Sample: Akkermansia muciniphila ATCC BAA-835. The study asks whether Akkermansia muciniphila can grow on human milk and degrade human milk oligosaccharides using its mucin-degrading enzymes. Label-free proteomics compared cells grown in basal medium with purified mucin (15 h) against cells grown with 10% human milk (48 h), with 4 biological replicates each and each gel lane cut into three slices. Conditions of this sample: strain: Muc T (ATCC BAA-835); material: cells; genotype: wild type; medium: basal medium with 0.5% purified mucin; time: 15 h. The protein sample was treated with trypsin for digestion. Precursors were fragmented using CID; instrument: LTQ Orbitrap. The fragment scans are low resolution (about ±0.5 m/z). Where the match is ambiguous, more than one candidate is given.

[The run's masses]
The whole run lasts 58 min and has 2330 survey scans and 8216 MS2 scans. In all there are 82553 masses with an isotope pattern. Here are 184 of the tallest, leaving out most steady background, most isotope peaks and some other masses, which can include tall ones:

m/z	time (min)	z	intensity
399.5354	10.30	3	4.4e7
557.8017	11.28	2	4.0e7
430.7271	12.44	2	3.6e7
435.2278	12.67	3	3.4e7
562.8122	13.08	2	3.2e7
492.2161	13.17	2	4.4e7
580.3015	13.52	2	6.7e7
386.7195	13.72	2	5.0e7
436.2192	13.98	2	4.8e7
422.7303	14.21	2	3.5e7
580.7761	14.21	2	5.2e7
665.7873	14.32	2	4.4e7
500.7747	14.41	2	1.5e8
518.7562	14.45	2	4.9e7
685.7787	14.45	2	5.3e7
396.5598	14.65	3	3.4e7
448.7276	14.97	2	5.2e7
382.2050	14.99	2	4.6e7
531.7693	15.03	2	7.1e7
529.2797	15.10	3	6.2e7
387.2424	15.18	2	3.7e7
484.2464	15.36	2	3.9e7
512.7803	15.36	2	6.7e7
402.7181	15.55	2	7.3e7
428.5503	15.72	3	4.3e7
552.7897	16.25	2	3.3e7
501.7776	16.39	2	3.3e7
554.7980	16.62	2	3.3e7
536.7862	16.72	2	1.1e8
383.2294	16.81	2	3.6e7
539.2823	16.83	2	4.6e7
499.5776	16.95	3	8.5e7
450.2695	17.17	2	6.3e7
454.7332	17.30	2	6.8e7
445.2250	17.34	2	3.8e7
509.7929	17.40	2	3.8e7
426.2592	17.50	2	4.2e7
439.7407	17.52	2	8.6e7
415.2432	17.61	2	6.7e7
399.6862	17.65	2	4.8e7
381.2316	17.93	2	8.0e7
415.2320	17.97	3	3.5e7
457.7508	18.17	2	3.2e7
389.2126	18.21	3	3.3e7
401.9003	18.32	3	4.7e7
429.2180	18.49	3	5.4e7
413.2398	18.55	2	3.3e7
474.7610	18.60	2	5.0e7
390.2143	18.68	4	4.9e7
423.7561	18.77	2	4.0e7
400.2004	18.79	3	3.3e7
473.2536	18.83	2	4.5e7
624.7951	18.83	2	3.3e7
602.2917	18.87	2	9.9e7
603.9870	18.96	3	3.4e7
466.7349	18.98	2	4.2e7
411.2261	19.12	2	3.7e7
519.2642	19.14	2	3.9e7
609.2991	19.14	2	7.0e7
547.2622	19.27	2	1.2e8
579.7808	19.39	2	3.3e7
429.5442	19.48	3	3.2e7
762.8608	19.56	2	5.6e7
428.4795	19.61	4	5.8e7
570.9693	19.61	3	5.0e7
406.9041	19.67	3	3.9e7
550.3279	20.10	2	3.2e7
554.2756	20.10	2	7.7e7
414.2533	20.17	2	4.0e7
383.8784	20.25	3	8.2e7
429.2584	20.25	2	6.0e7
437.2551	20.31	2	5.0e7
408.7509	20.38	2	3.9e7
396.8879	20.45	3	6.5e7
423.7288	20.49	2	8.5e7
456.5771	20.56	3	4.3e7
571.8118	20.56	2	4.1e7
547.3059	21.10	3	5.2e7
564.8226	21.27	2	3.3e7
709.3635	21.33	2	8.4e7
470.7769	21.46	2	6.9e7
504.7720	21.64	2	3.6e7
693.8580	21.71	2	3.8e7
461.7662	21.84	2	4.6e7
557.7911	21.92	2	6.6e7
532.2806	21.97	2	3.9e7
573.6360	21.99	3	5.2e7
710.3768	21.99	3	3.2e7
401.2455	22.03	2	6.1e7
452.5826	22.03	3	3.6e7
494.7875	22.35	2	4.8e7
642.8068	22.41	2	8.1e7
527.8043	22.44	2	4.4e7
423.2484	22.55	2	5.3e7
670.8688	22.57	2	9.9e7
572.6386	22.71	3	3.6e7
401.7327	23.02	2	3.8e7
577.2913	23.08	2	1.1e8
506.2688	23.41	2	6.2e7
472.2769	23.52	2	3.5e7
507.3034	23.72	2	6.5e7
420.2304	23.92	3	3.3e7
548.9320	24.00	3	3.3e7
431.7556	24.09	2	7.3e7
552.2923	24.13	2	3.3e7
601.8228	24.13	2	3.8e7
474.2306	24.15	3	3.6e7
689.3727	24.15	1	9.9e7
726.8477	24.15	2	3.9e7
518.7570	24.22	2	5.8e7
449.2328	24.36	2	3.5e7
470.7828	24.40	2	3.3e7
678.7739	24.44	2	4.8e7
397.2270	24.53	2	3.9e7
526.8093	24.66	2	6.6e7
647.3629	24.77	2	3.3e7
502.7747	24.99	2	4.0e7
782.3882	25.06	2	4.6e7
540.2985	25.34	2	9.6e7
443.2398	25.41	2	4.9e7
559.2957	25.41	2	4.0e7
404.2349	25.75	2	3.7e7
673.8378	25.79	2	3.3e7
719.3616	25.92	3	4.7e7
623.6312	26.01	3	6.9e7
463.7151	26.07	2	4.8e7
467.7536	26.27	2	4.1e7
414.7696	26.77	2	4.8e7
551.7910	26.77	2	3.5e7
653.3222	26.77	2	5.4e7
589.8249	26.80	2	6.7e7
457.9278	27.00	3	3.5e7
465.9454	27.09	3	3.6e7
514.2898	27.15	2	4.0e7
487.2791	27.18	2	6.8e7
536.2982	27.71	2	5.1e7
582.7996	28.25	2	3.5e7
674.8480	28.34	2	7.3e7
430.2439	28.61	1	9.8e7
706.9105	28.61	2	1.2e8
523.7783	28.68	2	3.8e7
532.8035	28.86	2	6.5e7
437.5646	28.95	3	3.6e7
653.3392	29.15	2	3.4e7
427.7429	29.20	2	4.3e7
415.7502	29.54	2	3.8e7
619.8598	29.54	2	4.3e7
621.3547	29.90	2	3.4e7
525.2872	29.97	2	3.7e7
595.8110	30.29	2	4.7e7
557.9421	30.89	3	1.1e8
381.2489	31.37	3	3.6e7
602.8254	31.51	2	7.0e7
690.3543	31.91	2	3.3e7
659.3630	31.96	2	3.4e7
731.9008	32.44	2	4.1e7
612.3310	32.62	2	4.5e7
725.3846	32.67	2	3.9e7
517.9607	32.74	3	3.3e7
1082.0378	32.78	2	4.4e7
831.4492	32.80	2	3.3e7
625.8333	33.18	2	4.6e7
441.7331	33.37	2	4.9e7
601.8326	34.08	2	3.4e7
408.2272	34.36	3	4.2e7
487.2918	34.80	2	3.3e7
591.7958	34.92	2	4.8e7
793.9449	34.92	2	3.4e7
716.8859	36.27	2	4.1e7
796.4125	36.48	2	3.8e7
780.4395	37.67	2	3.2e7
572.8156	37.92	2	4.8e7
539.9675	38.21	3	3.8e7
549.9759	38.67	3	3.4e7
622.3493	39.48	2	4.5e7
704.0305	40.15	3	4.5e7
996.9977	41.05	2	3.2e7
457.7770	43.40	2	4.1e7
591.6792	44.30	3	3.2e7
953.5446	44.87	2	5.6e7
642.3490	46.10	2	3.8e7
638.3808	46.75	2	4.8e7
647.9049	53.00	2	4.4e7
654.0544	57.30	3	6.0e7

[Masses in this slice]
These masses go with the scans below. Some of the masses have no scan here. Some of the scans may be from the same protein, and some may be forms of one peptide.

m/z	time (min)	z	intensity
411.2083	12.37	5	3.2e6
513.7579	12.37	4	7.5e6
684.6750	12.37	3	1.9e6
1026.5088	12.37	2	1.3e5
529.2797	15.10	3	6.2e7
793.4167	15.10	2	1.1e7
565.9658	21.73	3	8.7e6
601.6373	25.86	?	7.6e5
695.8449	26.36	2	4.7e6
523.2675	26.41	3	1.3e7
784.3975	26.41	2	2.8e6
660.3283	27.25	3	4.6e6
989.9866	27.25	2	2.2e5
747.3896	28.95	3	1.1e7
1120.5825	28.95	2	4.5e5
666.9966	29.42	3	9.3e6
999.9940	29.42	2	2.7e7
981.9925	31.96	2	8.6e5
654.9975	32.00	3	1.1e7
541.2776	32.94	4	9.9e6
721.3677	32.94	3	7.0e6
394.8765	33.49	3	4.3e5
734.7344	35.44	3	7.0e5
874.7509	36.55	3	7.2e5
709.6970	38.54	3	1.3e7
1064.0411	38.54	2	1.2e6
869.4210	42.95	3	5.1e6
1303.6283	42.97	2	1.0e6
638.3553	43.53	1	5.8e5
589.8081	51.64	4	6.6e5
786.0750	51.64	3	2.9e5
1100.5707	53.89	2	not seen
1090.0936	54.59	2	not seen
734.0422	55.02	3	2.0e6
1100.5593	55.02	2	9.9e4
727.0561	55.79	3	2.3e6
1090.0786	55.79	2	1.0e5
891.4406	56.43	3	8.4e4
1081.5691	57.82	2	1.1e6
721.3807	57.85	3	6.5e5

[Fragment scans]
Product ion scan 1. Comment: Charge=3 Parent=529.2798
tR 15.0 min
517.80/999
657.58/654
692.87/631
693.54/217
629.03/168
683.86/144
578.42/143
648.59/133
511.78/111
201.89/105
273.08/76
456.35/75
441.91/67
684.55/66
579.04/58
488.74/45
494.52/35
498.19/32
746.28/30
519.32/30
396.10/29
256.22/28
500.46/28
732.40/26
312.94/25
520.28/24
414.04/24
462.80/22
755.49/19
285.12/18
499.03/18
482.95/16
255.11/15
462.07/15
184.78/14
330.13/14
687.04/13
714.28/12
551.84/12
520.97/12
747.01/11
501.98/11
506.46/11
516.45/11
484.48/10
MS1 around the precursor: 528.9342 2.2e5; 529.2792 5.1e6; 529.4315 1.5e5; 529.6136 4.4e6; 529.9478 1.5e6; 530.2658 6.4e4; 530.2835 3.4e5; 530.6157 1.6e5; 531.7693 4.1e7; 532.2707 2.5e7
Annotation:
441.91	y7++
578.42	y9++ +C[Carbamidomethyl]I
629.03	y10++ +T
657.58	y11++ +G
692.87	y12++ +A
500.46	y13+++ +N
201.89	b2 +SN
273.08	b3 +A
683.86	y12-H2O++
648.59	y11-H2O++ or b12-NH3++
Peptide matches: {"SNAGTC[Carbamidomethyl]INQRPIVR": "very high, 99%"}
From: DNA-directed RNA polymerase subunit beta (rpoB, B2UQY2)

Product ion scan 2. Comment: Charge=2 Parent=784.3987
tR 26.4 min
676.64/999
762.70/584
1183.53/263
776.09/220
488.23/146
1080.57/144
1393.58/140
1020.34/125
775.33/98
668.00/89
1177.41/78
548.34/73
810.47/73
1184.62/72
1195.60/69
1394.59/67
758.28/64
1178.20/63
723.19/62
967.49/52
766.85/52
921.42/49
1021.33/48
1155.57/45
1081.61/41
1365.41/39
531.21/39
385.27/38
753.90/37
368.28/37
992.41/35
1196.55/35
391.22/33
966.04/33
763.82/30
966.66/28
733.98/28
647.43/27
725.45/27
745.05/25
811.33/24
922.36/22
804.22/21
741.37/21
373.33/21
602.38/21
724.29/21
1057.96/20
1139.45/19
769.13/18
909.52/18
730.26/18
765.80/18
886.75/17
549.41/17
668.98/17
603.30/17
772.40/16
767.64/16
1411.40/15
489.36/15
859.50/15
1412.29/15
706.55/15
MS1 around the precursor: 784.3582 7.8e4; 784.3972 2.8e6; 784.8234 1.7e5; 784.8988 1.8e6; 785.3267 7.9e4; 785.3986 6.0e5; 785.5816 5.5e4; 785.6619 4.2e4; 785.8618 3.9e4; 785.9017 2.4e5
Annotation:
385.27	y3 +PLR
548.34	y4 +Y
647.43	y5 +V
810.47	y6 +Y
966.66	y8 +GV
1080.57	y9 +N
1195.60	y10 +D
676.64	y11++ +R
733.98	y12++ +D
488.23	b4
602.38	b5 +N
758.28	b7 +GV
921.42	b8 +Y
1020.34	b9 +V
1183.53	b10 +Y
1393.58	b12 +PL
368.28	y3-NH3
531.21	y4-NH3
741.37	b7-NH3
1155.57	a10
775.33	prec-H2O++
776.09	prec-NH3++
489.36	b4 isotope
549.41	y4 isotope
811.33	y6 isotope
922.36	b8 isotope
1021.33	b9 isotope
1081.61	y9 isotope
1184.62	b10 isotope
1196.55	y10 isotope
1394.59	b12 isotope
Peptide matches: {"TDRDNGVYVYPLR": "very high, 99%"}
From: DNA-directed RNA polymerase subunit beta (rpoB, B2UQY2)

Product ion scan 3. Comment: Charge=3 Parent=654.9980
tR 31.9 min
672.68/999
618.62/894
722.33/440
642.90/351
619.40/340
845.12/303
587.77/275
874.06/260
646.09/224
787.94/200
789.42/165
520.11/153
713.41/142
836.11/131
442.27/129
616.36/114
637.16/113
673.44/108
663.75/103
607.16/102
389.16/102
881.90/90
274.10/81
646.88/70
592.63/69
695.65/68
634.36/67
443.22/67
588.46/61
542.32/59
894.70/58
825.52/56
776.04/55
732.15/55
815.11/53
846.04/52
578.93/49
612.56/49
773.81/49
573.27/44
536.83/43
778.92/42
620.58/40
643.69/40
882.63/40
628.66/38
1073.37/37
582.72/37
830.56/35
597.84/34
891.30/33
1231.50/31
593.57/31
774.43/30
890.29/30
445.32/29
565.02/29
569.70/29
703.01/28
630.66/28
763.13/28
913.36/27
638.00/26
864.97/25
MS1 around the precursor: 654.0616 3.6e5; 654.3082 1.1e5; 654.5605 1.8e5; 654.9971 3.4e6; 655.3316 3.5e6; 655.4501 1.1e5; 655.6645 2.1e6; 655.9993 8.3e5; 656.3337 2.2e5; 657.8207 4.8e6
Annotation:
274.10	y2 +VR
389.16	y3 +D
520.11	y4 +M
789.42	y7 +GIV
597.84	y11++
646.09	y12++ +P
773.81	y14++ +RV
830.56	y15++ +L
874.06	y16++ +S
573.27	b5
913.36	b9
1073.37	b10 +C[Carbamidomethyl]
587.77	b11++ +T
1231.50	b12 +G
616.36	b12++
672.68	b13++ +I
722.33	b14++ +V
787.94	b15++ +M
845.12	b16++ +D
607.16	b12-H2O++
663.75	b13-H2O++
713.41	b14-H2O++
Peptide matches: {"DTSLRVPSGC[Carbamidomethyl]TGIVMDVR": "very high, 99%"}
From: DNA-directed RNA polymerase subunit beta (rpoB, B2UQY2)

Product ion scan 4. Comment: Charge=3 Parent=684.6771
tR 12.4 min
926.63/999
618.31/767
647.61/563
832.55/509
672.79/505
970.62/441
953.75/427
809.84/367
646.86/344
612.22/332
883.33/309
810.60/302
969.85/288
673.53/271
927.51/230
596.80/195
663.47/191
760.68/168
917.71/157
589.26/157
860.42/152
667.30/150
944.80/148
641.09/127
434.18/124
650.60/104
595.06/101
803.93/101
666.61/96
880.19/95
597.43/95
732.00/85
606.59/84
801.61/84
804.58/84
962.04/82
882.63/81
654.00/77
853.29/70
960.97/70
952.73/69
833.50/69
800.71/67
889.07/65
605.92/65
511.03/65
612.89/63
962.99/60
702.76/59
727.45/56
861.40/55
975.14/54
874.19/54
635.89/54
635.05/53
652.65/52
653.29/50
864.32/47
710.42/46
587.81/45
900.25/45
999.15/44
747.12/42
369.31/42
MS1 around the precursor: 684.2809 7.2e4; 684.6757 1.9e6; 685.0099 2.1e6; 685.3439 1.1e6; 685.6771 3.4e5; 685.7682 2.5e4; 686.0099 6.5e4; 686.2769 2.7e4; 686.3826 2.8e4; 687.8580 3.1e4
Annotation:
434.18	y4
860.42	y8
595.06	y11++ +RGD
663.47	y12++ +H
732.00	y13++ +H
760.68	y14++ +G
803.93	y15++ +S
832.55	y16++ +G
883.33	y17++ +T
589.26	y17+++
926.63	y18++ +S
618.31	y18+++
969.85	y19++ +S
727.45	b8
864.32	b9 +H
511.03	b10++ +R
596.80	b12++ +GD
653.29	b13++ +L
702.76	b14++ +V
809.84	b16++ +VD
889.07	b18++ +SA
953.75	b19++ +E
861.40	y8 isotope
Peptide matches: {"ISSTGSGHHRGDLVVDSAEK": "very high, 99%"}
From: DNA-directed RNA polymerase subunit beta (rpoB, B2UQY2)

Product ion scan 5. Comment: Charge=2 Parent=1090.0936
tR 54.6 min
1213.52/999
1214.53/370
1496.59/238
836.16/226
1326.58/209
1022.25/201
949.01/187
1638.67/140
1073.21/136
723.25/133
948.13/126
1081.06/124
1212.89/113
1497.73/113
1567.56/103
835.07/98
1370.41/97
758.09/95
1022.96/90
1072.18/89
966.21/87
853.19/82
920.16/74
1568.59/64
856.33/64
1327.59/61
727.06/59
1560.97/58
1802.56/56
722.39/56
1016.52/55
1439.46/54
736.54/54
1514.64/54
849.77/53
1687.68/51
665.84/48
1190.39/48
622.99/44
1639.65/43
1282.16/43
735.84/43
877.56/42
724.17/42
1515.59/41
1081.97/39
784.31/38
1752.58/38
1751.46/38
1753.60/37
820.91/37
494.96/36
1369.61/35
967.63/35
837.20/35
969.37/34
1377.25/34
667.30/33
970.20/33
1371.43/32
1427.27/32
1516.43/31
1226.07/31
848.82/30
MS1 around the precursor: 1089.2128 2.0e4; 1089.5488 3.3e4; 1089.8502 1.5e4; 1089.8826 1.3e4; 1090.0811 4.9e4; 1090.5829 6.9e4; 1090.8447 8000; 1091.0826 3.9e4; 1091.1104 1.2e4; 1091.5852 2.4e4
Annotation:
727.06	y6
856.33	y7 +E
969.37	y8 +L
1213.52	y10 +PF
1326.58	y11 +I
1439.46	y12 +L
1496.59	y13 +G
1567.56	y14 +A
784.31	y14++
1638.67	y15 +A
853.19	b9
722.39	b8-H2O
723.25	b8-NH3
836.16	b9-NH3
1687.68	b16-NH3
1081.06	prec-H2O++
724.17	b8-NH3 isotope
837.20	b9-NH3 isotope
1214.53	y10 isotope
1327.59	y11 isotope
1497.73	y13 isotope
1568.59	y14 isotope
1639.65	y15 isotope
Peptide matches: {"QLVSIAAGLIPFLEHDDANR": "high, 90%"}
From: DNA-directed RNA polymerase subunit beta (rpoB, B2UQY2)

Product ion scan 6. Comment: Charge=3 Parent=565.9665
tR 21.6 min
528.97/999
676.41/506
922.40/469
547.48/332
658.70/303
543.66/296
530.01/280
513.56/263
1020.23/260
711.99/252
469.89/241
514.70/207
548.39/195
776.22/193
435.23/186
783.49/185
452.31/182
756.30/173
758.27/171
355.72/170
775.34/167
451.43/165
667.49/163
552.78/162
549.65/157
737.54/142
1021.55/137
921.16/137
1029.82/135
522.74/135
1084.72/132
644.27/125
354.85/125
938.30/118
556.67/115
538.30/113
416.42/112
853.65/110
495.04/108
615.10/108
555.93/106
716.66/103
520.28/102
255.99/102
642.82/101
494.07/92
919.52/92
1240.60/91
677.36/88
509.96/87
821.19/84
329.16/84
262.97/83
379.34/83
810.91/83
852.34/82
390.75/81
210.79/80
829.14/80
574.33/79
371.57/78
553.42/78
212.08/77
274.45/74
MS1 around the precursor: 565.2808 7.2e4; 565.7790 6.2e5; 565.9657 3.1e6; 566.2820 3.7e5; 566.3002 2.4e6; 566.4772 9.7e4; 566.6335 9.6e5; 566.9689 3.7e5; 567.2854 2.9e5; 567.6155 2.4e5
Compared with scan 2, this peptide measures about 128.09 Da heavier. Shared peaks include scan 2's b7, b8 and b9. Shifted by that mass: scan 2's y4 to 676.41 (y5 here), y6 to 938.30 (y7 here).
Annotation:
416.42	y3 +LRK
676.41	y5 +YP
938.30	y7 +YV
469.89	y7++
547.48	y9++ +GV
494.07	y12+++ +RDN
758.27	b7
921.16	b8 +Y
1020.23	b9 +V
452.31	b8-H2O++
574.33	a5
775.34	y6 or b13++
677.36	y5 isotope
Peptide matches: {"TDRDNGVYVYPLRK": "moderate, 75%", "something else": "very low, 25%"}
From: DNA-directed RNA polymerase subunit beta (rpoB, B2UQY2), if the peptide is right

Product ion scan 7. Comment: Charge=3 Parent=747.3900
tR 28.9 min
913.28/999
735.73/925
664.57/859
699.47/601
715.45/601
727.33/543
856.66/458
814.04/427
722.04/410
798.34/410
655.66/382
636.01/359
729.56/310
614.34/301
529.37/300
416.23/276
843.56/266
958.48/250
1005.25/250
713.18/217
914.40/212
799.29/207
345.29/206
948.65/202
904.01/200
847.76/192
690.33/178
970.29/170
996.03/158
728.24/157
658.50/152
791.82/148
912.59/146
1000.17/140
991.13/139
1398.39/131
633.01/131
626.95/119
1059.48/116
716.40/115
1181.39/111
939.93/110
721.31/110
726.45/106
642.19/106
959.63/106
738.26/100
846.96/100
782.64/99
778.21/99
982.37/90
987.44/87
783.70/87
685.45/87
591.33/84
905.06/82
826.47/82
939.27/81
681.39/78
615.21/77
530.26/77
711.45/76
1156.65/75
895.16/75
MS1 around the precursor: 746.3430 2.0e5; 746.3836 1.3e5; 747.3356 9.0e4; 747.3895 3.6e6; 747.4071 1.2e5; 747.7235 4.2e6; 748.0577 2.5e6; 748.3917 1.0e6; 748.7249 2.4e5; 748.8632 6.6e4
Annotation:
345.29	y3 +LGR
416.23	y4 +A
529.37	y5 +L
658.50	y6 +E
715.45	y7 +G
843.56	y8 +Q
958.48	y9 +D
1059.48	y10 +T
636.01	y12++ +PN
664.57	y13++ +G
722.04	y14++ +D
814.04	y16++ +LA
1000.17	y20++
614.34	b6
727.33	b7 +L
798.34	b8 +A
591.33	b12++
642.19	b13++ +T
699.47	b14++ +D
791.82	b16++ +QG
856.66	b17++ +E
913.28	b18++ +L
948.65	b19++ +A
1005.25	b20++ +L
826.47	y8-NH3
1156.65	y11-NH3
991.13	y20-H2O++
633.01	b13-H2O++
690.33	b14-H2O++
904.01	b18-H2O++
996.03	b20-H2O++
615.21	b6 isotope
716.40	y7 isotope
728.24	b7 isotope
799.29	b8 isotope
959.63	y9 isotope
Peptide matches: {"IKTGDVLADGPNTDQGELALGR": "very high, 99%"}
From: DNA-directed RNA polymerase subunit beta (rpoB, B2UQY2)

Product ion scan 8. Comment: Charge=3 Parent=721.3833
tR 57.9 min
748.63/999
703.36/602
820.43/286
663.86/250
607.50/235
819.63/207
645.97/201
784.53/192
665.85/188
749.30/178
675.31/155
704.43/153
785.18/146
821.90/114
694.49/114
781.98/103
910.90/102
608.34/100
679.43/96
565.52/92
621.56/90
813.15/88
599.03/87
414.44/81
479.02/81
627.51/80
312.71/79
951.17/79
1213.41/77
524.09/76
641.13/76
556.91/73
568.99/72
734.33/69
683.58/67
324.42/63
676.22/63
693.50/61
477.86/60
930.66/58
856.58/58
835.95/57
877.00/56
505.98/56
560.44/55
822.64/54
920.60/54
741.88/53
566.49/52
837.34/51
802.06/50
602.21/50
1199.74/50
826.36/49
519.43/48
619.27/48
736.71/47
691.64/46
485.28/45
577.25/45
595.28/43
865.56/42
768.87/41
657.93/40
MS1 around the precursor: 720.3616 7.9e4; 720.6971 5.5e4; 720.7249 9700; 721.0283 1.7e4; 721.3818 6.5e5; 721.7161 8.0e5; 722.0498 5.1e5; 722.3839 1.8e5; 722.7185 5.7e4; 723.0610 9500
Annotation:
485.28	y8++
1213.41	y10 +PF
607.50	y10++
663.86	y11++ +I
748.63	y13++ +GL
784.53	y14++ +A
595.28	b6
577.25	b6-H2O
Peptide matches: {"[Gln->pyro-Glu]-QLVSIAAGLIPFLEHDDANR": "high, 90%"}
From: DNA-directed RNA polymerase subunit beta (rpoB, B2UQY2)

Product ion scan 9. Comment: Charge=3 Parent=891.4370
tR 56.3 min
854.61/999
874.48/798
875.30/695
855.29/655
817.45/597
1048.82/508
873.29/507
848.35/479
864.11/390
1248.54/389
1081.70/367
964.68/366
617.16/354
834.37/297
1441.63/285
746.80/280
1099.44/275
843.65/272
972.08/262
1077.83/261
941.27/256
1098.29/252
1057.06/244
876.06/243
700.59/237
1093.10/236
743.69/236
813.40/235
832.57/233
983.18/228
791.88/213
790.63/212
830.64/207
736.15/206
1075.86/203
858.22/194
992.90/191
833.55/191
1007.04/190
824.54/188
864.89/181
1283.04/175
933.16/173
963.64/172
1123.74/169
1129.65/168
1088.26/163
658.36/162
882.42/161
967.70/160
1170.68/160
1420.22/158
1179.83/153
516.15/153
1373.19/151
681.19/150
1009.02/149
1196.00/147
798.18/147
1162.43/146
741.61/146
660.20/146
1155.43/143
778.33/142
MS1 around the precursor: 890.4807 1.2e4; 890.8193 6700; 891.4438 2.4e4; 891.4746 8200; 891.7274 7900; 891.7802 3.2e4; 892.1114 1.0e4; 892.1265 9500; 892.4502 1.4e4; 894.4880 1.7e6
Annotation:
874.48	y8
1007.04	y17++
660.20	b6
992.90	b17++
1155.43	b20++ +IVI
1170.68	b10-H2O
Peptide matches: {"NVLVAYMPWNGYNFEDAIVISEK": "low, 50%", "something else": "low, 50%"}
From: DNA-directed RNA polymerase subunit beta (rpoB, B2UQY2), if the peptide is right

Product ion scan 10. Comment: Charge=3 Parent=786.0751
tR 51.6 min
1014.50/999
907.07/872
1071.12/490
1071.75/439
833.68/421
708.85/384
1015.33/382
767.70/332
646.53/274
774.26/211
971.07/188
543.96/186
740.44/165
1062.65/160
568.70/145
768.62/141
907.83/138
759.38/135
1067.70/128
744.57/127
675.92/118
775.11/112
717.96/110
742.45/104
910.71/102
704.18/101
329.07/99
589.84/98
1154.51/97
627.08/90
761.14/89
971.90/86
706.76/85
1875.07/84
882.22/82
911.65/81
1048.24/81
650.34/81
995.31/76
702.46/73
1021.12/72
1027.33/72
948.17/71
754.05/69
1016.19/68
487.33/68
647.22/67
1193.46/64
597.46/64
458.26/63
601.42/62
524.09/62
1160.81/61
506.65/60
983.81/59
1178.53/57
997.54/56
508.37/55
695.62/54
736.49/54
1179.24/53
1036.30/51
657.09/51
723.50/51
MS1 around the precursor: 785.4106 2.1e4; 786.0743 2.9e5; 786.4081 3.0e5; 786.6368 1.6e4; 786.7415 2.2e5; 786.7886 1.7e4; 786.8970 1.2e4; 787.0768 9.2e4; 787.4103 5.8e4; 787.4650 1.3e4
Annotation:
646.53	y11++
767.70	y13++ +DQ
833.68	y14++ +M
907.07	y15++ +F
971.07	y16++ +Q
1014.50	y17++ +S
1071.12	y18++ +L
329.07	b3 +SQL
695.62	b12++
1027.33	b18++
589.84	y10++ or b10++
759.38	y13-NH3++ or y13-H2O++
Peptide matches: {"SQLSQFMDQINPLAELTHKR": "high, 90%"}
From: DNA-directed RNA polymerase subunit beta (rpoB, B2UQY2)

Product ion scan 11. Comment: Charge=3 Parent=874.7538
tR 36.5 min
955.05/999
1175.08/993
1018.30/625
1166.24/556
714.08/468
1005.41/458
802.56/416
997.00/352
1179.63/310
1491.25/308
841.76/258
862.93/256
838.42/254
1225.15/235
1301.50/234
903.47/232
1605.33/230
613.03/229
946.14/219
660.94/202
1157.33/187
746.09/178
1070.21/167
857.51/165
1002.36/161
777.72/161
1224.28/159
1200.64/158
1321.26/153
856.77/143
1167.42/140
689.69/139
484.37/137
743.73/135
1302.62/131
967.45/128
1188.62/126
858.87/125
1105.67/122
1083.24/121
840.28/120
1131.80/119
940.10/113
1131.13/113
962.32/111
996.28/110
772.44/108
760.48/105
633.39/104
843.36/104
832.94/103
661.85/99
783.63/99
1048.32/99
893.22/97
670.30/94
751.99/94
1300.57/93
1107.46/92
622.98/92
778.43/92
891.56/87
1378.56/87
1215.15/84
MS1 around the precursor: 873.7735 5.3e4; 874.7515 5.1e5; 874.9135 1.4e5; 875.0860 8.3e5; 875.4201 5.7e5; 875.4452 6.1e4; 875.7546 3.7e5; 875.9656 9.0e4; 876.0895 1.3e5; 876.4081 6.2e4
Annotation:
670.30	y5
1018.30	y8 +NSM[Oxidation]
1301.50	y11 +GLI
841.76	y15++
955.05	y17++ +PE
1005.41	y18++ +T
1070.21	y19++ +E
1175.08	y21++ +PI
613.03	b5
714.08	b6 +T
940.10	b8 +PE
1378.56	b13
689.69	b13++
746.09	b14++ +L
802.56	b15++ +I
903.47	b17++ +NS
1107.46	b20++ +M[Oxidation]C[Carbamidomethyl]T
1224.28	b22++ +YA
1302.62	y11 isotope
Peptide matches: {"IC[Carbamidomethyl]PIETPEGPNIGLINSM[Oxidation]C[Carbamidomethyl]TYAR": "very high, 99%"}
From: DNA-directed RNA polymerase subunit beta (rpoB, B2UQY2)

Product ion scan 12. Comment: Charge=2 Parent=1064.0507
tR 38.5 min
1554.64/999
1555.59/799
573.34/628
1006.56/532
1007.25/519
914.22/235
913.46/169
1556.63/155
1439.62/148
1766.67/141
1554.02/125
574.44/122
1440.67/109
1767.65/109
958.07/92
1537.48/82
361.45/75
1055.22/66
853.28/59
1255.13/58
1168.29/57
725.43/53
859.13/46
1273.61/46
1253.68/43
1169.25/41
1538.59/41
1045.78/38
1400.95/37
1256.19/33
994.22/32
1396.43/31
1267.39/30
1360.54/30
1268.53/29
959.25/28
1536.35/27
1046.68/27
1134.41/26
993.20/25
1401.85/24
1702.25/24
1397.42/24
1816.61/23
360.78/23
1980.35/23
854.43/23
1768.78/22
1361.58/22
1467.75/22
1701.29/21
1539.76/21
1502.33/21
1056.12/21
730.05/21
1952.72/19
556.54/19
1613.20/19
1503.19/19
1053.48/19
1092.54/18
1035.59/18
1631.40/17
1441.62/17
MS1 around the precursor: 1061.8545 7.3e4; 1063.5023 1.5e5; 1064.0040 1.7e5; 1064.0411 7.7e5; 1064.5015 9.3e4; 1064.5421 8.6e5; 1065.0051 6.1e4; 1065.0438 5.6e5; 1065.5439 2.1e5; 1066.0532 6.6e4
Annotation:
573.34	y5
1134.41	y10
1360.54	y12 +PE
913.46	y16++
1006.56	y18++ +GE
993.20	b9
1092.54	b10 +V
1439.62	b13 +FLS
1554.64	b14 +D
1766.67	b16 +PD
1952.72	b18 +SV
1537.48	b14-NH3
574.44	y5 isotope
1361.58	y12 isotope
1440.67	b13 isotope
1538.59	b14-NH3 isotope
1555.59	b14 isotope
1767.65	b16 isotope
Peptide matches: {"DGELPVRPEVFLSDPDSVR": "high, 90%"}
From: DNA-directed RNA polymerase subunit beta (rpoB, B2UQY2)

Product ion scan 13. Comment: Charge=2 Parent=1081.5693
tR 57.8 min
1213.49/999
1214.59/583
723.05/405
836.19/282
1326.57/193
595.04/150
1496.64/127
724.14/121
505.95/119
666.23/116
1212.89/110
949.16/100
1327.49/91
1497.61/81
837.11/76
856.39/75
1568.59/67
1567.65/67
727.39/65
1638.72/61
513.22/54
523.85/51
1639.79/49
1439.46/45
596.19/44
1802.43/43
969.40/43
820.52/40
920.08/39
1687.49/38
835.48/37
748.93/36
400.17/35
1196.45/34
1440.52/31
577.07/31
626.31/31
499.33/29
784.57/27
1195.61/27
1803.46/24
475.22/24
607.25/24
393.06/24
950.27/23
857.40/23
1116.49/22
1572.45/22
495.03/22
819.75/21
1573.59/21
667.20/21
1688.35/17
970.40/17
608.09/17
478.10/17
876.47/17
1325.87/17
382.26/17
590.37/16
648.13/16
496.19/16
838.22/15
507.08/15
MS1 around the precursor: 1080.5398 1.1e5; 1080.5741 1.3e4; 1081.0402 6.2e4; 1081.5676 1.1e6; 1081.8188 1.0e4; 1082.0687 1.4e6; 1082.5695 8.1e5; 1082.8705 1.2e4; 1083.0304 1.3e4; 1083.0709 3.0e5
Same neutral mass as scan 8, at another charge and at about the same time. The peaks in common include scan 8's b6, y10, y10++ and y13++.
Annotation:
475.22	y4
727.39	y6 +HD
856.39	y7 +E
969.40	y8 +L
1116.49	y9 +F
1213.49	y10 +P
607.25	y10++
1326.57	y11 +I
1439.46	y12 +L
1496.64	y13 +G
748.93	y13++
1567.65	y14 +A
1638.72	y15 +A
819.75	y15++
920.08	y17++ +SI
595.04	b6
666.23	b7 +A
723.05	b8 +G
836.19	b9 +L
949.16	b10 +I
1195.61	y10-H2O
1196.45	y10-NH3
393.06	b4-H2O
505.95	b5-H2O
577.07	b6-H2O
596.19	b6 isotope
667.20	b7 isotope
724.14	b8 isotope
837.11	b9 isotope
857.40	y7 isotope
950.27	b10 isotope
970.40	y8 isotope
1214.59	y10 isotope
1327.49	y11 isotope
1440.52	y12 isotope
1497.61	y13 isotope
1568.59	y14 isotope
1639.79	y15 isotope
Peptide matches: {"[Gln->pyro-Glu]-QLVSIAAGLIPFLEHDDANR": "very high, 99%"}
From: DNA-directed RNA polymerase subunit beta (rpoB, B2UQY2)

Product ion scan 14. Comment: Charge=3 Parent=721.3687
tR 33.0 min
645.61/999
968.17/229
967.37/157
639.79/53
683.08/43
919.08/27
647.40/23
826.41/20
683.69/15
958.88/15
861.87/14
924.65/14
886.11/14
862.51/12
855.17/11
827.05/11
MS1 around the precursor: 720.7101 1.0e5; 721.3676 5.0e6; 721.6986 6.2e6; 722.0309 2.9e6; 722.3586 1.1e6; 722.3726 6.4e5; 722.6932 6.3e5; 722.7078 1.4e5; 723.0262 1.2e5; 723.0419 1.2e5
Annotation:
826.41	y15++
919.08	y17++ +NA
967.37	y18++ +P
645.61	y18+++
Peptide matches: {"DIPNAGDEALKNLDHDGVIR": "high, 90%"}
From: DNA-directed RNA polymerase subunit beta (rpoB, B2UQY2)

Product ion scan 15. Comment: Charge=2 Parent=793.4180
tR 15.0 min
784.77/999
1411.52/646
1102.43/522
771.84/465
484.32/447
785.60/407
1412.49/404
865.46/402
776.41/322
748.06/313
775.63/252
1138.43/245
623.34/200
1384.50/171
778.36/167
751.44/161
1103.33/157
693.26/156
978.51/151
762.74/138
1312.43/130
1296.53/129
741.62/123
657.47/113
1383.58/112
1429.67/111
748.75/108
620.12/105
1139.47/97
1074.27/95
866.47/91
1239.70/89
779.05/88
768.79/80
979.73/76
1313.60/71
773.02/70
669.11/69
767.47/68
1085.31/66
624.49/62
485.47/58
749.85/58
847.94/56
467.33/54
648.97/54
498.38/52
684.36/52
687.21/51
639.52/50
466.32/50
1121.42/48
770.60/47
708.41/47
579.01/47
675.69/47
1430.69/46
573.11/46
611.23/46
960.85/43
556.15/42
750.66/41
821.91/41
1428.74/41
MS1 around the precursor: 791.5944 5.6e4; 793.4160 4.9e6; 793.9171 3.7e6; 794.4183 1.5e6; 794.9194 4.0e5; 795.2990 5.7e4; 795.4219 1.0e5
Annotation:
484.32	y4
498.38	y8++
657.47	y11++ +GTC[Carbamidomethyl]
1384.50	y12 +A
693.26	y12++
1102.43	b10
1312.43	b12 +PI
1411.52	b13 +V
623.34	y5-NH3
751.44	y6-NH3
978.51	y8-NH3
1138.43	y9-NH3
1296.53	y11-NH3
573.11	b6-H2O
687.21	b7-NH3
1085.31	b10-NH3
1074.27	a10
1383.58	a13
485.47	y4 isotope
624.49	y5-NH3 isotope
1103.33	b10 isotope
1139.47	y9-NH3 isotope
1412.49	b13 isotope
Peptide matches: {"SNAGTC[Carbamidomethyl]INQRPIVR": "very high, 99%"}
From: DNA-directed RNA polymerase subunit beta (rpoB, B2UQY2)

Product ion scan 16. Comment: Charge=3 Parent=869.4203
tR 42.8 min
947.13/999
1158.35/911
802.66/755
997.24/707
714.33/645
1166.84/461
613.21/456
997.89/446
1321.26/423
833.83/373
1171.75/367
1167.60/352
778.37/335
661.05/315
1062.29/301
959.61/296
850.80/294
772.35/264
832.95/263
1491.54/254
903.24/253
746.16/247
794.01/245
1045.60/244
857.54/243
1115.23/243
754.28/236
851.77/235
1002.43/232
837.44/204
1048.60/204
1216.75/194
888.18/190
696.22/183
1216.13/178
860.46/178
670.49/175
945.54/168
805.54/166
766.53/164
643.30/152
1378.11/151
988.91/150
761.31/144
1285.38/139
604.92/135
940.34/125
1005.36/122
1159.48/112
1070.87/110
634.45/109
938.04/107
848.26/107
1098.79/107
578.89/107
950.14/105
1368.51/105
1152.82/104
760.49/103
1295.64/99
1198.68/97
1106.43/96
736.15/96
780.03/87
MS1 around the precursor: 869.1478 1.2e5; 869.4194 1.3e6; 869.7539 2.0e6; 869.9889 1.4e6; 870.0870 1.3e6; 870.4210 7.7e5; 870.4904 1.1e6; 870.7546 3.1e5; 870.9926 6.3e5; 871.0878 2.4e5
Relative to scan 11, this peptide measures about 16.00 Da lighter. The peaks in common include that scan's b5, b6, b8, b14++, b15++ and b17++. Moved by the same mass, divided by the ion's charge: that scan's b22++ to 1216.75, y8 to 1002.43, y11 to 1285.38, y15++ to 833.83, y17++ to 947.13.
Annotation:
888.18	y7
1002.43	y8 +N
1115.23	y9 +I
1285.38	y11 +GL
643.30	y11++
805.54	y14++ +PNI
833.83	y15++ +G
947.13	y17++ +PE
997.89	y18++ +T
1062.29	y19++ +E
1166.84	y21++ +PI
613.21	b5
714.33	b6 +T
940.34	b8 +PE
604.92	b11++ +GPN
661.05	b12++ +I
1491.54	b14 +GL
746.16	b14++
802.66	b15++ +I
903.24	b17++ +NS
1216.75	b22++
696.22	b6-H2O
794.01	b15-H2O++
Peptide matches: {"IC[Carbamidomethyl]PIETPEGPNIGLINSMC[Carbamidomethyl]TYAR": "very high, 99%"}
From: DNA-directed RNA polymerase subunit beta (rpoB, B2UQY2)

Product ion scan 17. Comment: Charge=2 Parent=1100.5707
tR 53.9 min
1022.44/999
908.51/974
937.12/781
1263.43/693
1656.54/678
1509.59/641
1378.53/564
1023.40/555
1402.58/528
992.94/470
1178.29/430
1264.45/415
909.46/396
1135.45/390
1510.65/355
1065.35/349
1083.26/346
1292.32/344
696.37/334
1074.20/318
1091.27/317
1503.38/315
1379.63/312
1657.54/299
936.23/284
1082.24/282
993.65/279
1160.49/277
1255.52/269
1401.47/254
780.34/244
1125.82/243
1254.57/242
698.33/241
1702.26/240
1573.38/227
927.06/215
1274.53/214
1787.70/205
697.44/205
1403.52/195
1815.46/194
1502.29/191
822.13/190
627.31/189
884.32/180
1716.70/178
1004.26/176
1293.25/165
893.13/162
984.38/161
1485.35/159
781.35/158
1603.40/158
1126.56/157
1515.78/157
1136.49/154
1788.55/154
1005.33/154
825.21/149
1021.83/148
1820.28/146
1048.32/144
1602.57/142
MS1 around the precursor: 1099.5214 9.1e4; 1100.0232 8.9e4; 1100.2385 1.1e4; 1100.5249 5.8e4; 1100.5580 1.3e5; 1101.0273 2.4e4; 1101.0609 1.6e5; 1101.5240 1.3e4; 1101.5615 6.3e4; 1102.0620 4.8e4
Annotation:
627.31	y5
698.33	y6 +A
908.51	y8 +PL
1022.44	y9 +N
1135.45	y10 +I
1263.43	y11 +Q
1378.53	y12 +D
1509.59	y13 +M
1656.54	y14 +F
936.23	y16++ +SQ
992.94	y17++ +L
822.13	b7
937.12	b8 +D
1065.35	b9 +Q
1178.29	b10 +I
1292.32	b11 +N
1160.49	b10-H2O
1274.53	b11-H2O
1787.70	a16
1091.27	prec-H2O++
909.46	y8 isotope
1023.40	y9 isotope
1136.49	y10 isotope
1264.45	y11 isotope
1293.25	b11 isotope
1379.63	y12 isotope
1510.65	y13 isotope
1657.54	y14 isotope
Peptide matches: {"SQLSQFMDQINPLAELTHK": "high, 90%"}
From: DNA-directed RNA polymerase subunit beta (rpoB, B2UQY2)

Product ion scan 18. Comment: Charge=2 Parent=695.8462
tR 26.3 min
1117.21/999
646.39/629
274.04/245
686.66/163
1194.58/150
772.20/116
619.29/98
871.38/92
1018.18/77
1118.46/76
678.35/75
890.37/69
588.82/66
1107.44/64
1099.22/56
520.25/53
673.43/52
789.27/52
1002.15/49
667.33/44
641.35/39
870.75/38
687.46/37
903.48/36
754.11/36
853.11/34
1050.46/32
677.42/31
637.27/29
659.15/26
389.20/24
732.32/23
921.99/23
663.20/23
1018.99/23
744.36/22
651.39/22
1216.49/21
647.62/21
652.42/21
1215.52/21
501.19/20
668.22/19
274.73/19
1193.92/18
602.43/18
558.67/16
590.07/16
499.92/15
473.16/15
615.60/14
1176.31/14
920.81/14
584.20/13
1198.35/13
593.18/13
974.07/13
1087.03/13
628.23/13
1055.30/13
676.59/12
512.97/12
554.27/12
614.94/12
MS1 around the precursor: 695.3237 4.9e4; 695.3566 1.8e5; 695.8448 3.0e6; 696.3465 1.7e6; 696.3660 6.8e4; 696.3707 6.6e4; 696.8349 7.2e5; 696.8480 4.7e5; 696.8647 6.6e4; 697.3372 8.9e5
Relative to scan 3, this peptide measures about 572.29 Da lighter. Shared peaks include scan 3's y2, y3, y4, y7 and y12++. Moved by the same mass: scan 3's b12 to 659.15 (b7 here).
Annotation:
274.04	y2 +VR
389.20	y3 +D
520.25	y4 +M
619.29	y5 +V
732.32	y6 +I
789.27	y7 +G
890.37	y8 +T
1050.46	y9 +C[Carbamidomethyl]
1107.44	y10 +G
1194.58	y11 +S
646.39	y12++ +P
659.15	b7
772.20	b8 +I
871.38	b9 +V
1117.21	b11 +MD
1216.49	b12 +V
641.35	b7-H2O
754.11	b8-H2O
744.36	a8
686.66	prec-H2O++
Peptide matches: {"VPSGC[Carbamidomethyl]TGIVMDVR": "very high, 99%"}
From: DNA-directed RNA polymerase subunit beta (rpoB, B2UQY2)

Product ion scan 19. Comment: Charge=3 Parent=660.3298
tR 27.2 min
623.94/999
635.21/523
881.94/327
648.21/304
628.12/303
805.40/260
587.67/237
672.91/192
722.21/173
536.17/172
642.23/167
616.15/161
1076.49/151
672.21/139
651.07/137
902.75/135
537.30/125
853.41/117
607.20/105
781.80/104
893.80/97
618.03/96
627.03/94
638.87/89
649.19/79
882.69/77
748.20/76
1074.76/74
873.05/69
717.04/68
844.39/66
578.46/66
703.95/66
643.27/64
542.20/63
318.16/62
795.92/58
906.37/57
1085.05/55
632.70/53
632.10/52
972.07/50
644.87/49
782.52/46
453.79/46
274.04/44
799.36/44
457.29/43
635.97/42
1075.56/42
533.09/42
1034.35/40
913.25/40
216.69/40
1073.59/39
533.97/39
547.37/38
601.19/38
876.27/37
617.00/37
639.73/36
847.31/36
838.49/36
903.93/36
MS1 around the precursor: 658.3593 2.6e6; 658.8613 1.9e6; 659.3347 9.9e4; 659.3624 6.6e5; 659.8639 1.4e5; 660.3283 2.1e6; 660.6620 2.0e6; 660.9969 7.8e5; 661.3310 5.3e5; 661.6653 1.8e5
Against scan 3, this peptide measures about 16.00 Da heavier. Shared peaks include that scan's b9, b10, b11++, b13++, b14++ and y2. Shifted by that mass, divided by the ion's charge: that scan's b15++ to 795.92, b16++ to 853.41, y4 to 536.17, y7 to 805.40, y14++ to 781.80.
Annotation:
274.04	y2 +VR
536.17	y4 +M[Oxidation]D
635.21	y5 +V
748.20	y6 +I
805.40	y7 +G
906.37	y8 +T
703.95	y13++
781.80	y14++ +R
881.94	y16++ +SL
672.21	b6
913.25	b9 +PSG
457.29	b9++
1073.59	b10 +C[Carbamidomethyl]
587.67	b11++ +T
672.91	b13++ +GI
722.21	b14++ +V
795.92	b15++ +M[Oxidation]
853.41	b16++ +D
902.75	b17++ +V
607.20	b12-H2O++
893.80	b17-H2O++
616.15	b12++ or y17-H2O+++
Peptide matches: {"DTSLRVPSGC[Carbamidomethyl]TGIVM[Oxidation]DVR": "very high, 99%"}
From: DNA-directed RNA polymerase subunit beta (rpoB, B2UQY2)

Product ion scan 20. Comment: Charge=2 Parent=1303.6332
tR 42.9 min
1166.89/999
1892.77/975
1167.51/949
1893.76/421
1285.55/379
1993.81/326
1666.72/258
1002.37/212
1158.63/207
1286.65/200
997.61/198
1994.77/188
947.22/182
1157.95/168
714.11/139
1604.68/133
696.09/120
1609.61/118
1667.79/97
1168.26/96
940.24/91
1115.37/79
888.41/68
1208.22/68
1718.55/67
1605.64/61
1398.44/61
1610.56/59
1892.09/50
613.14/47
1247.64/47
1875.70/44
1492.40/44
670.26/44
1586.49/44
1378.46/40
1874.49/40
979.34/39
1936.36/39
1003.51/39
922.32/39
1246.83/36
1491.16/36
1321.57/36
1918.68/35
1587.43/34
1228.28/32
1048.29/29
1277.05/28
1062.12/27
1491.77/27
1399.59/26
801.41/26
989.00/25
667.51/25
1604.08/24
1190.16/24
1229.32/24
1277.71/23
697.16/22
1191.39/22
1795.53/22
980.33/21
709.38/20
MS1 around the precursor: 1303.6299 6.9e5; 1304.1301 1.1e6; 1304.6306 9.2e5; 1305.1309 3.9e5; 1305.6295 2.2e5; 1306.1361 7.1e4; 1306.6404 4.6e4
Same neutral mass as scan 16, at another charge and at about the same time. The peaks in common include scan 16's b14, y7, y8, y9, y11, y17++, y19++ and y21++.
Annotation:
670.26	y5
801.41	y6 +M
888.41	y7 +S
1002.37	y8 +N
1115.37	y9 +I
1228.28	y10 +L
1285.55	y11 +G
1398.44	y12 +I
1609.61	y14 +PN
1666.72	y15 +G
1892.77	y17 +PE
947.22	y17++
1993.81	y18 +T
1062.12	y19++ +E
1166.89	y21++ +PI
613.14	b5
714.11	b6 +T
940.24	b8 +PE
1321.57	b12
1378.46	b13 +G
1491.77	b14 +L
1604.68	b15 +I
1157.95	y21-H2O++
696.09	b6-H2O
922.32	b8-H2O
979.34	b9-H2O
1918.68	b18-H2O
997.61	y18++ or b9
697.16	b6-H2O isotope
980.33	b9-H2O isotope
1003.51	y8 isotope
1229.32	y10 isotope
1286.65	y11 isotope
1399.59	y12 isotope
1605.64	b15 isotope
1610.56	y14 isotope
1667.79	y15 isotope
1893.76	y17 isotope
1994.77	y18 isotope
Peptide matches: {"IC[Carbamidomethyl]PIETPEGPNIGLINSMC[Carbamidomethyl]TYAR": "very high, 99%"}
From: DNA-directed RNA polymerase subunit beta (rpoB, B2UQY2)

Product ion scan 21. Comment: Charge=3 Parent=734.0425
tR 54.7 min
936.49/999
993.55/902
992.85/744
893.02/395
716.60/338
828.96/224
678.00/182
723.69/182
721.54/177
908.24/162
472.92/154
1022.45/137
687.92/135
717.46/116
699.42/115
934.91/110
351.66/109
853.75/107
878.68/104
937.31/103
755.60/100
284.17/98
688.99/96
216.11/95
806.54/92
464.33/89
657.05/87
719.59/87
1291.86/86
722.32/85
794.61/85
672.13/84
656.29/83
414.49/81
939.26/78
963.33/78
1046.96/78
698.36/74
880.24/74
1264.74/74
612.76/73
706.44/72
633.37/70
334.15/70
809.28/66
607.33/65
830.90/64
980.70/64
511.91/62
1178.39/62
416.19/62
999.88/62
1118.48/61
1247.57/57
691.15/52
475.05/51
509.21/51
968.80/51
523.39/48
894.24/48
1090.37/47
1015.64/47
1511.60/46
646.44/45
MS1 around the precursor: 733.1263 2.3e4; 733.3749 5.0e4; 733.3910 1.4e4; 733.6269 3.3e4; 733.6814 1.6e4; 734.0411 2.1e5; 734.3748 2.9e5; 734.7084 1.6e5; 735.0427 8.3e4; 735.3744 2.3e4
Same neutral mass as scan 17, in a different charge state. Recurring here: that scan's b10, y6, y9, y16++ and y17++.
Annotation:
284.17	y2 +HK
698.36	y6
1022.45	y9 +NPL
511.91	y9++
755.60	y13++
828.96	y14++ +F
893.02	y15++ +Q
936.49	y16++ +S
992.85	y17++ +L
216.11	b2 +SQ
416.19	b4 +LS
691.15	b6 +QF
1178.39	b10
1118.48	y10-NH3
908.24	y8 or b16++
Peptide matches: {"SQLSQFMDQINPLAELTHK": "very high, 99%"}
From: DNA-directed RNA polymerase subunit beta (rpoB, B2UQY2)

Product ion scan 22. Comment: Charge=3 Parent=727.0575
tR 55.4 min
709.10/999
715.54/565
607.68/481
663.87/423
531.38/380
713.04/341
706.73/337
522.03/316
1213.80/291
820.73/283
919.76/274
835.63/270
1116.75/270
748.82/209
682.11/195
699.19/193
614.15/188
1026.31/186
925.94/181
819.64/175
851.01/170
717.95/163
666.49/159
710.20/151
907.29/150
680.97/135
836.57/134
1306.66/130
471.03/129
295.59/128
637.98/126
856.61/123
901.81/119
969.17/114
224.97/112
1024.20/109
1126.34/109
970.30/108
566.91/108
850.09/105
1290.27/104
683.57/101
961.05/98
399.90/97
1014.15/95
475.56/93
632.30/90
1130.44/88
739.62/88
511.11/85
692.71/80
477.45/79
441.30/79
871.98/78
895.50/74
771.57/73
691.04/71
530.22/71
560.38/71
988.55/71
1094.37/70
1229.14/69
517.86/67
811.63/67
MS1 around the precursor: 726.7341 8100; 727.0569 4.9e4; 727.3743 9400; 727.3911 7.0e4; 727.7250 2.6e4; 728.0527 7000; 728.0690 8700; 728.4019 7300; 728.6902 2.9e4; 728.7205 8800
Relative to scan 8, the neutral mass is about 17.02 Da heavier. The peaks in common include that scan's y10++, y11++ and y13++.
Annotation:
295.59	y5++
1116.75	y9
607.68	y10++ +P
663.87	y11++ +I
748.82	y13++ +GL
1026.31	y19++
683.57	b7
717.95	b14-H2O++
Peptide matches: {"QLVSIAAGLIPFLEHDDANR": "very high, 99%"}
From: DNA-directed RNA polymerase subunit beta (rpoB, B2UQY2)

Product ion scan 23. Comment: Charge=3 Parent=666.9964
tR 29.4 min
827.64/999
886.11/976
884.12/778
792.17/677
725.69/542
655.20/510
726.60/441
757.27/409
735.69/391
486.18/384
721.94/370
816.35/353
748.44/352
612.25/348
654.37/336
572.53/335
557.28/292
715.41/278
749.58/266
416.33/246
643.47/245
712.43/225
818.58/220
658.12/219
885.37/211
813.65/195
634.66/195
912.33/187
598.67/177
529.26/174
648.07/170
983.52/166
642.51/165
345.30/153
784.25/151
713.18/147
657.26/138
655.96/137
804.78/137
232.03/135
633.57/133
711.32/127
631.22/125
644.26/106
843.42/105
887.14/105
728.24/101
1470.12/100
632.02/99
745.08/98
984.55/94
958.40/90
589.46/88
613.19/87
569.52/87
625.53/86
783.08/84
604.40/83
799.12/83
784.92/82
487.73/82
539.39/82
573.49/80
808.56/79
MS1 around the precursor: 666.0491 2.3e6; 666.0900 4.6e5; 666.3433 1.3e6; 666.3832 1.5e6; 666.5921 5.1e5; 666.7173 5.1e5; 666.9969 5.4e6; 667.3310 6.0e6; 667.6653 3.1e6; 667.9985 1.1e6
Against scan 7, this peptide measures about 241.18 Da lighter. Recurring here: scan 7's y3, y4, y5, y7, y8, y9 and y14++. Shifted by that mass, divided by the ion's charge: scan 7's b7 to 486.18 (b5 here), b8 to 557.28 (b6 here), b17++ to 735.69 (b15++ here), b19++ to 827.64 (b17++ here).
Annotation:
232.03	y2 +GR
345.30	y3 +L
416.33	y4 +A
529.26	y5 +L
715.41	y7 +GE
843.42	y8 +Q
958.40	y9 +D
721.94	y14++
757.27	y15++ +A
486.18	b5
557.28	b6 +A
735.69	b15++
792.17	b16++ +L
827.64	b17++ +A
884.12	b18++ +L
539.39	b6-H2O
654.37	b7-H2O
711.32	b8-H2O
808.56	b9-H2O
Peptide matches: {"TGDVLADGPNTDQGELALGR": "very high, 99%"}
From: DNA-directed RNA polymerase subunit beta (rpoB, B2UQY2)

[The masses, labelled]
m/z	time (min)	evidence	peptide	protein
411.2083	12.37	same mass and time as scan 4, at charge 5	ISSTGSGHHRGDLVVDSAEK	rpoB
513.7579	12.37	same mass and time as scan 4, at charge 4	ISSTGSGHHRGDLVVDSAEK	rpoB
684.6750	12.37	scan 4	ISSTGSGHHRGDLVVDSAEK	rpoB
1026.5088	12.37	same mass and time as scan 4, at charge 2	ISSTGSGHHRGDLVVDSAEK	rpoB
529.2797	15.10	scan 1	SNAGTC[Carbamidomethyl]INQRPIVR	rpoB
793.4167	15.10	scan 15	SNAGTC[Carbamidomethyl]INQRPIVR	rpoB
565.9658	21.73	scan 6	TDRDNGVYVYPLRK (uncertain)	rpoB, if the peptide is right
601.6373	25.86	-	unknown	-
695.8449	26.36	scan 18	VPSGC[Carbamidomethyl]TGIVMDVR	rpoB
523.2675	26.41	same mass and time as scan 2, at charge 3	TDRDNGVYVYPLR	rpoB
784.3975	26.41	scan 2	TDRDNGVYVYPLR	rpoB
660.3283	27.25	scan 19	DTSLRVPSGC[Carbamidomethyl]TGIVM[Oxidation]DVR	rpoB
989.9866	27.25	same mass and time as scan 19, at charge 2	DTSLRVPSGC[Carbamidomethyl]TGIVM[Oxidation]DVR	rpoB
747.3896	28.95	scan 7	IKTGDVLADGPNTDQGELALGR	rpoB
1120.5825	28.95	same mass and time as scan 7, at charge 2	IKTGDVLADGPNTDQGELALGR	rpoB
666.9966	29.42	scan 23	TGDVLADGPNTDQGELALGR	rpoB
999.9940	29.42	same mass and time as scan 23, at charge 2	TGDVLADGPNTDQGELALGR	rpoB
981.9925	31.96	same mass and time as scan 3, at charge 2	DTSLRVPSGC[Carbamidomethyl]TGIVMDVR	rpoB
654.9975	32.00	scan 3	DTSLRVPSGC[Carbamidomethyl]TGIVMDVR	rpoB
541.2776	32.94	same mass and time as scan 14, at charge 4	DIPNAGDEALKNLDHDGVIR	rpoB
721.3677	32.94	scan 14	DIPNAGDEALKNLDHDGVIR	rpoB
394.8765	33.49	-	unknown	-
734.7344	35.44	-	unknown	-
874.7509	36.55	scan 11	IC[Carbamidomethyl]PIETPEGPNIGLINSM[Oxidation]C[Carbamidomethyl]TYAR	rpoB
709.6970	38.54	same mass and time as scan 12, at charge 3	DGELPVRPEVFLSDPDSVR	rpoB
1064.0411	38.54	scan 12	DGELPVRPEVFLSDPDSVR	rpoB
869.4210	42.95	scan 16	IC[Carbamidomethyl]PIETPEGPNIGLINSMC[Carbamidomethyl]TYAR	rpoB
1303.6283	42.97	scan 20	IC[Carbamidomethyl]PIETPEGPNIGLINSMC[Carbamidomethyl]TYAR	rpoB
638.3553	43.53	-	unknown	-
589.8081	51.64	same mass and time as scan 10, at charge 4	SQLSQFMDQINPLAELTHKR	rpoB
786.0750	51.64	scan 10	SQLSQFMDQINPLAELTHKR	rpoB
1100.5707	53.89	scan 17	SQLSQFMDQINPLAELTHK	rpoB
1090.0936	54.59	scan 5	QLVSIAAGLIPFLEHDDANR	rpoB
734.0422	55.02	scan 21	SQLSQFMDQINPLAELTHK	rpoB
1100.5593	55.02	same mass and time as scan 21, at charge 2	SQLSQFMDQINPLAELTHK	rpoB
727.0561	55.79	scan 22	QLVSIAAGLIPFLEHDDANR	rpoB
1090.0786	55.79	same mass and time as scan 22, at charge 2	QLVSIAAGLIPFLEHDDANR	rpoB
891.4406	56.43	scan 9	NVLVAYMPWNGYNFEDAIVISEK (uncertain)	rpoB, if the peptide is right
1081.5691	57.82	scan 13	[Gln->pyro-Glu]-QLVSIAAGLIPFLEHDDANR	rpoB
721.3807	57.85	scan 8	[Gln->pyro-Glu]-QLVSIAAGLIPFLEHDDANR	rpoB

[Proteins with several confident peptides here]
- Scans 1, 2, 3, 4, 5, 7, 8, 10, 11, 12, 13, 14, 15, 16, 17, 18, 19, 20, 21, 22 and 23: 13 peptides of DNA-directed RNA polymerase subunit beta (rpoB, B2UQY2). These scans cover residues 443-462, 492-514, 593-612, 671-702, 707-720, 725-746, 801-820 and 863-900 of its 1312 residues. Scans 6 and 9 may belong here too.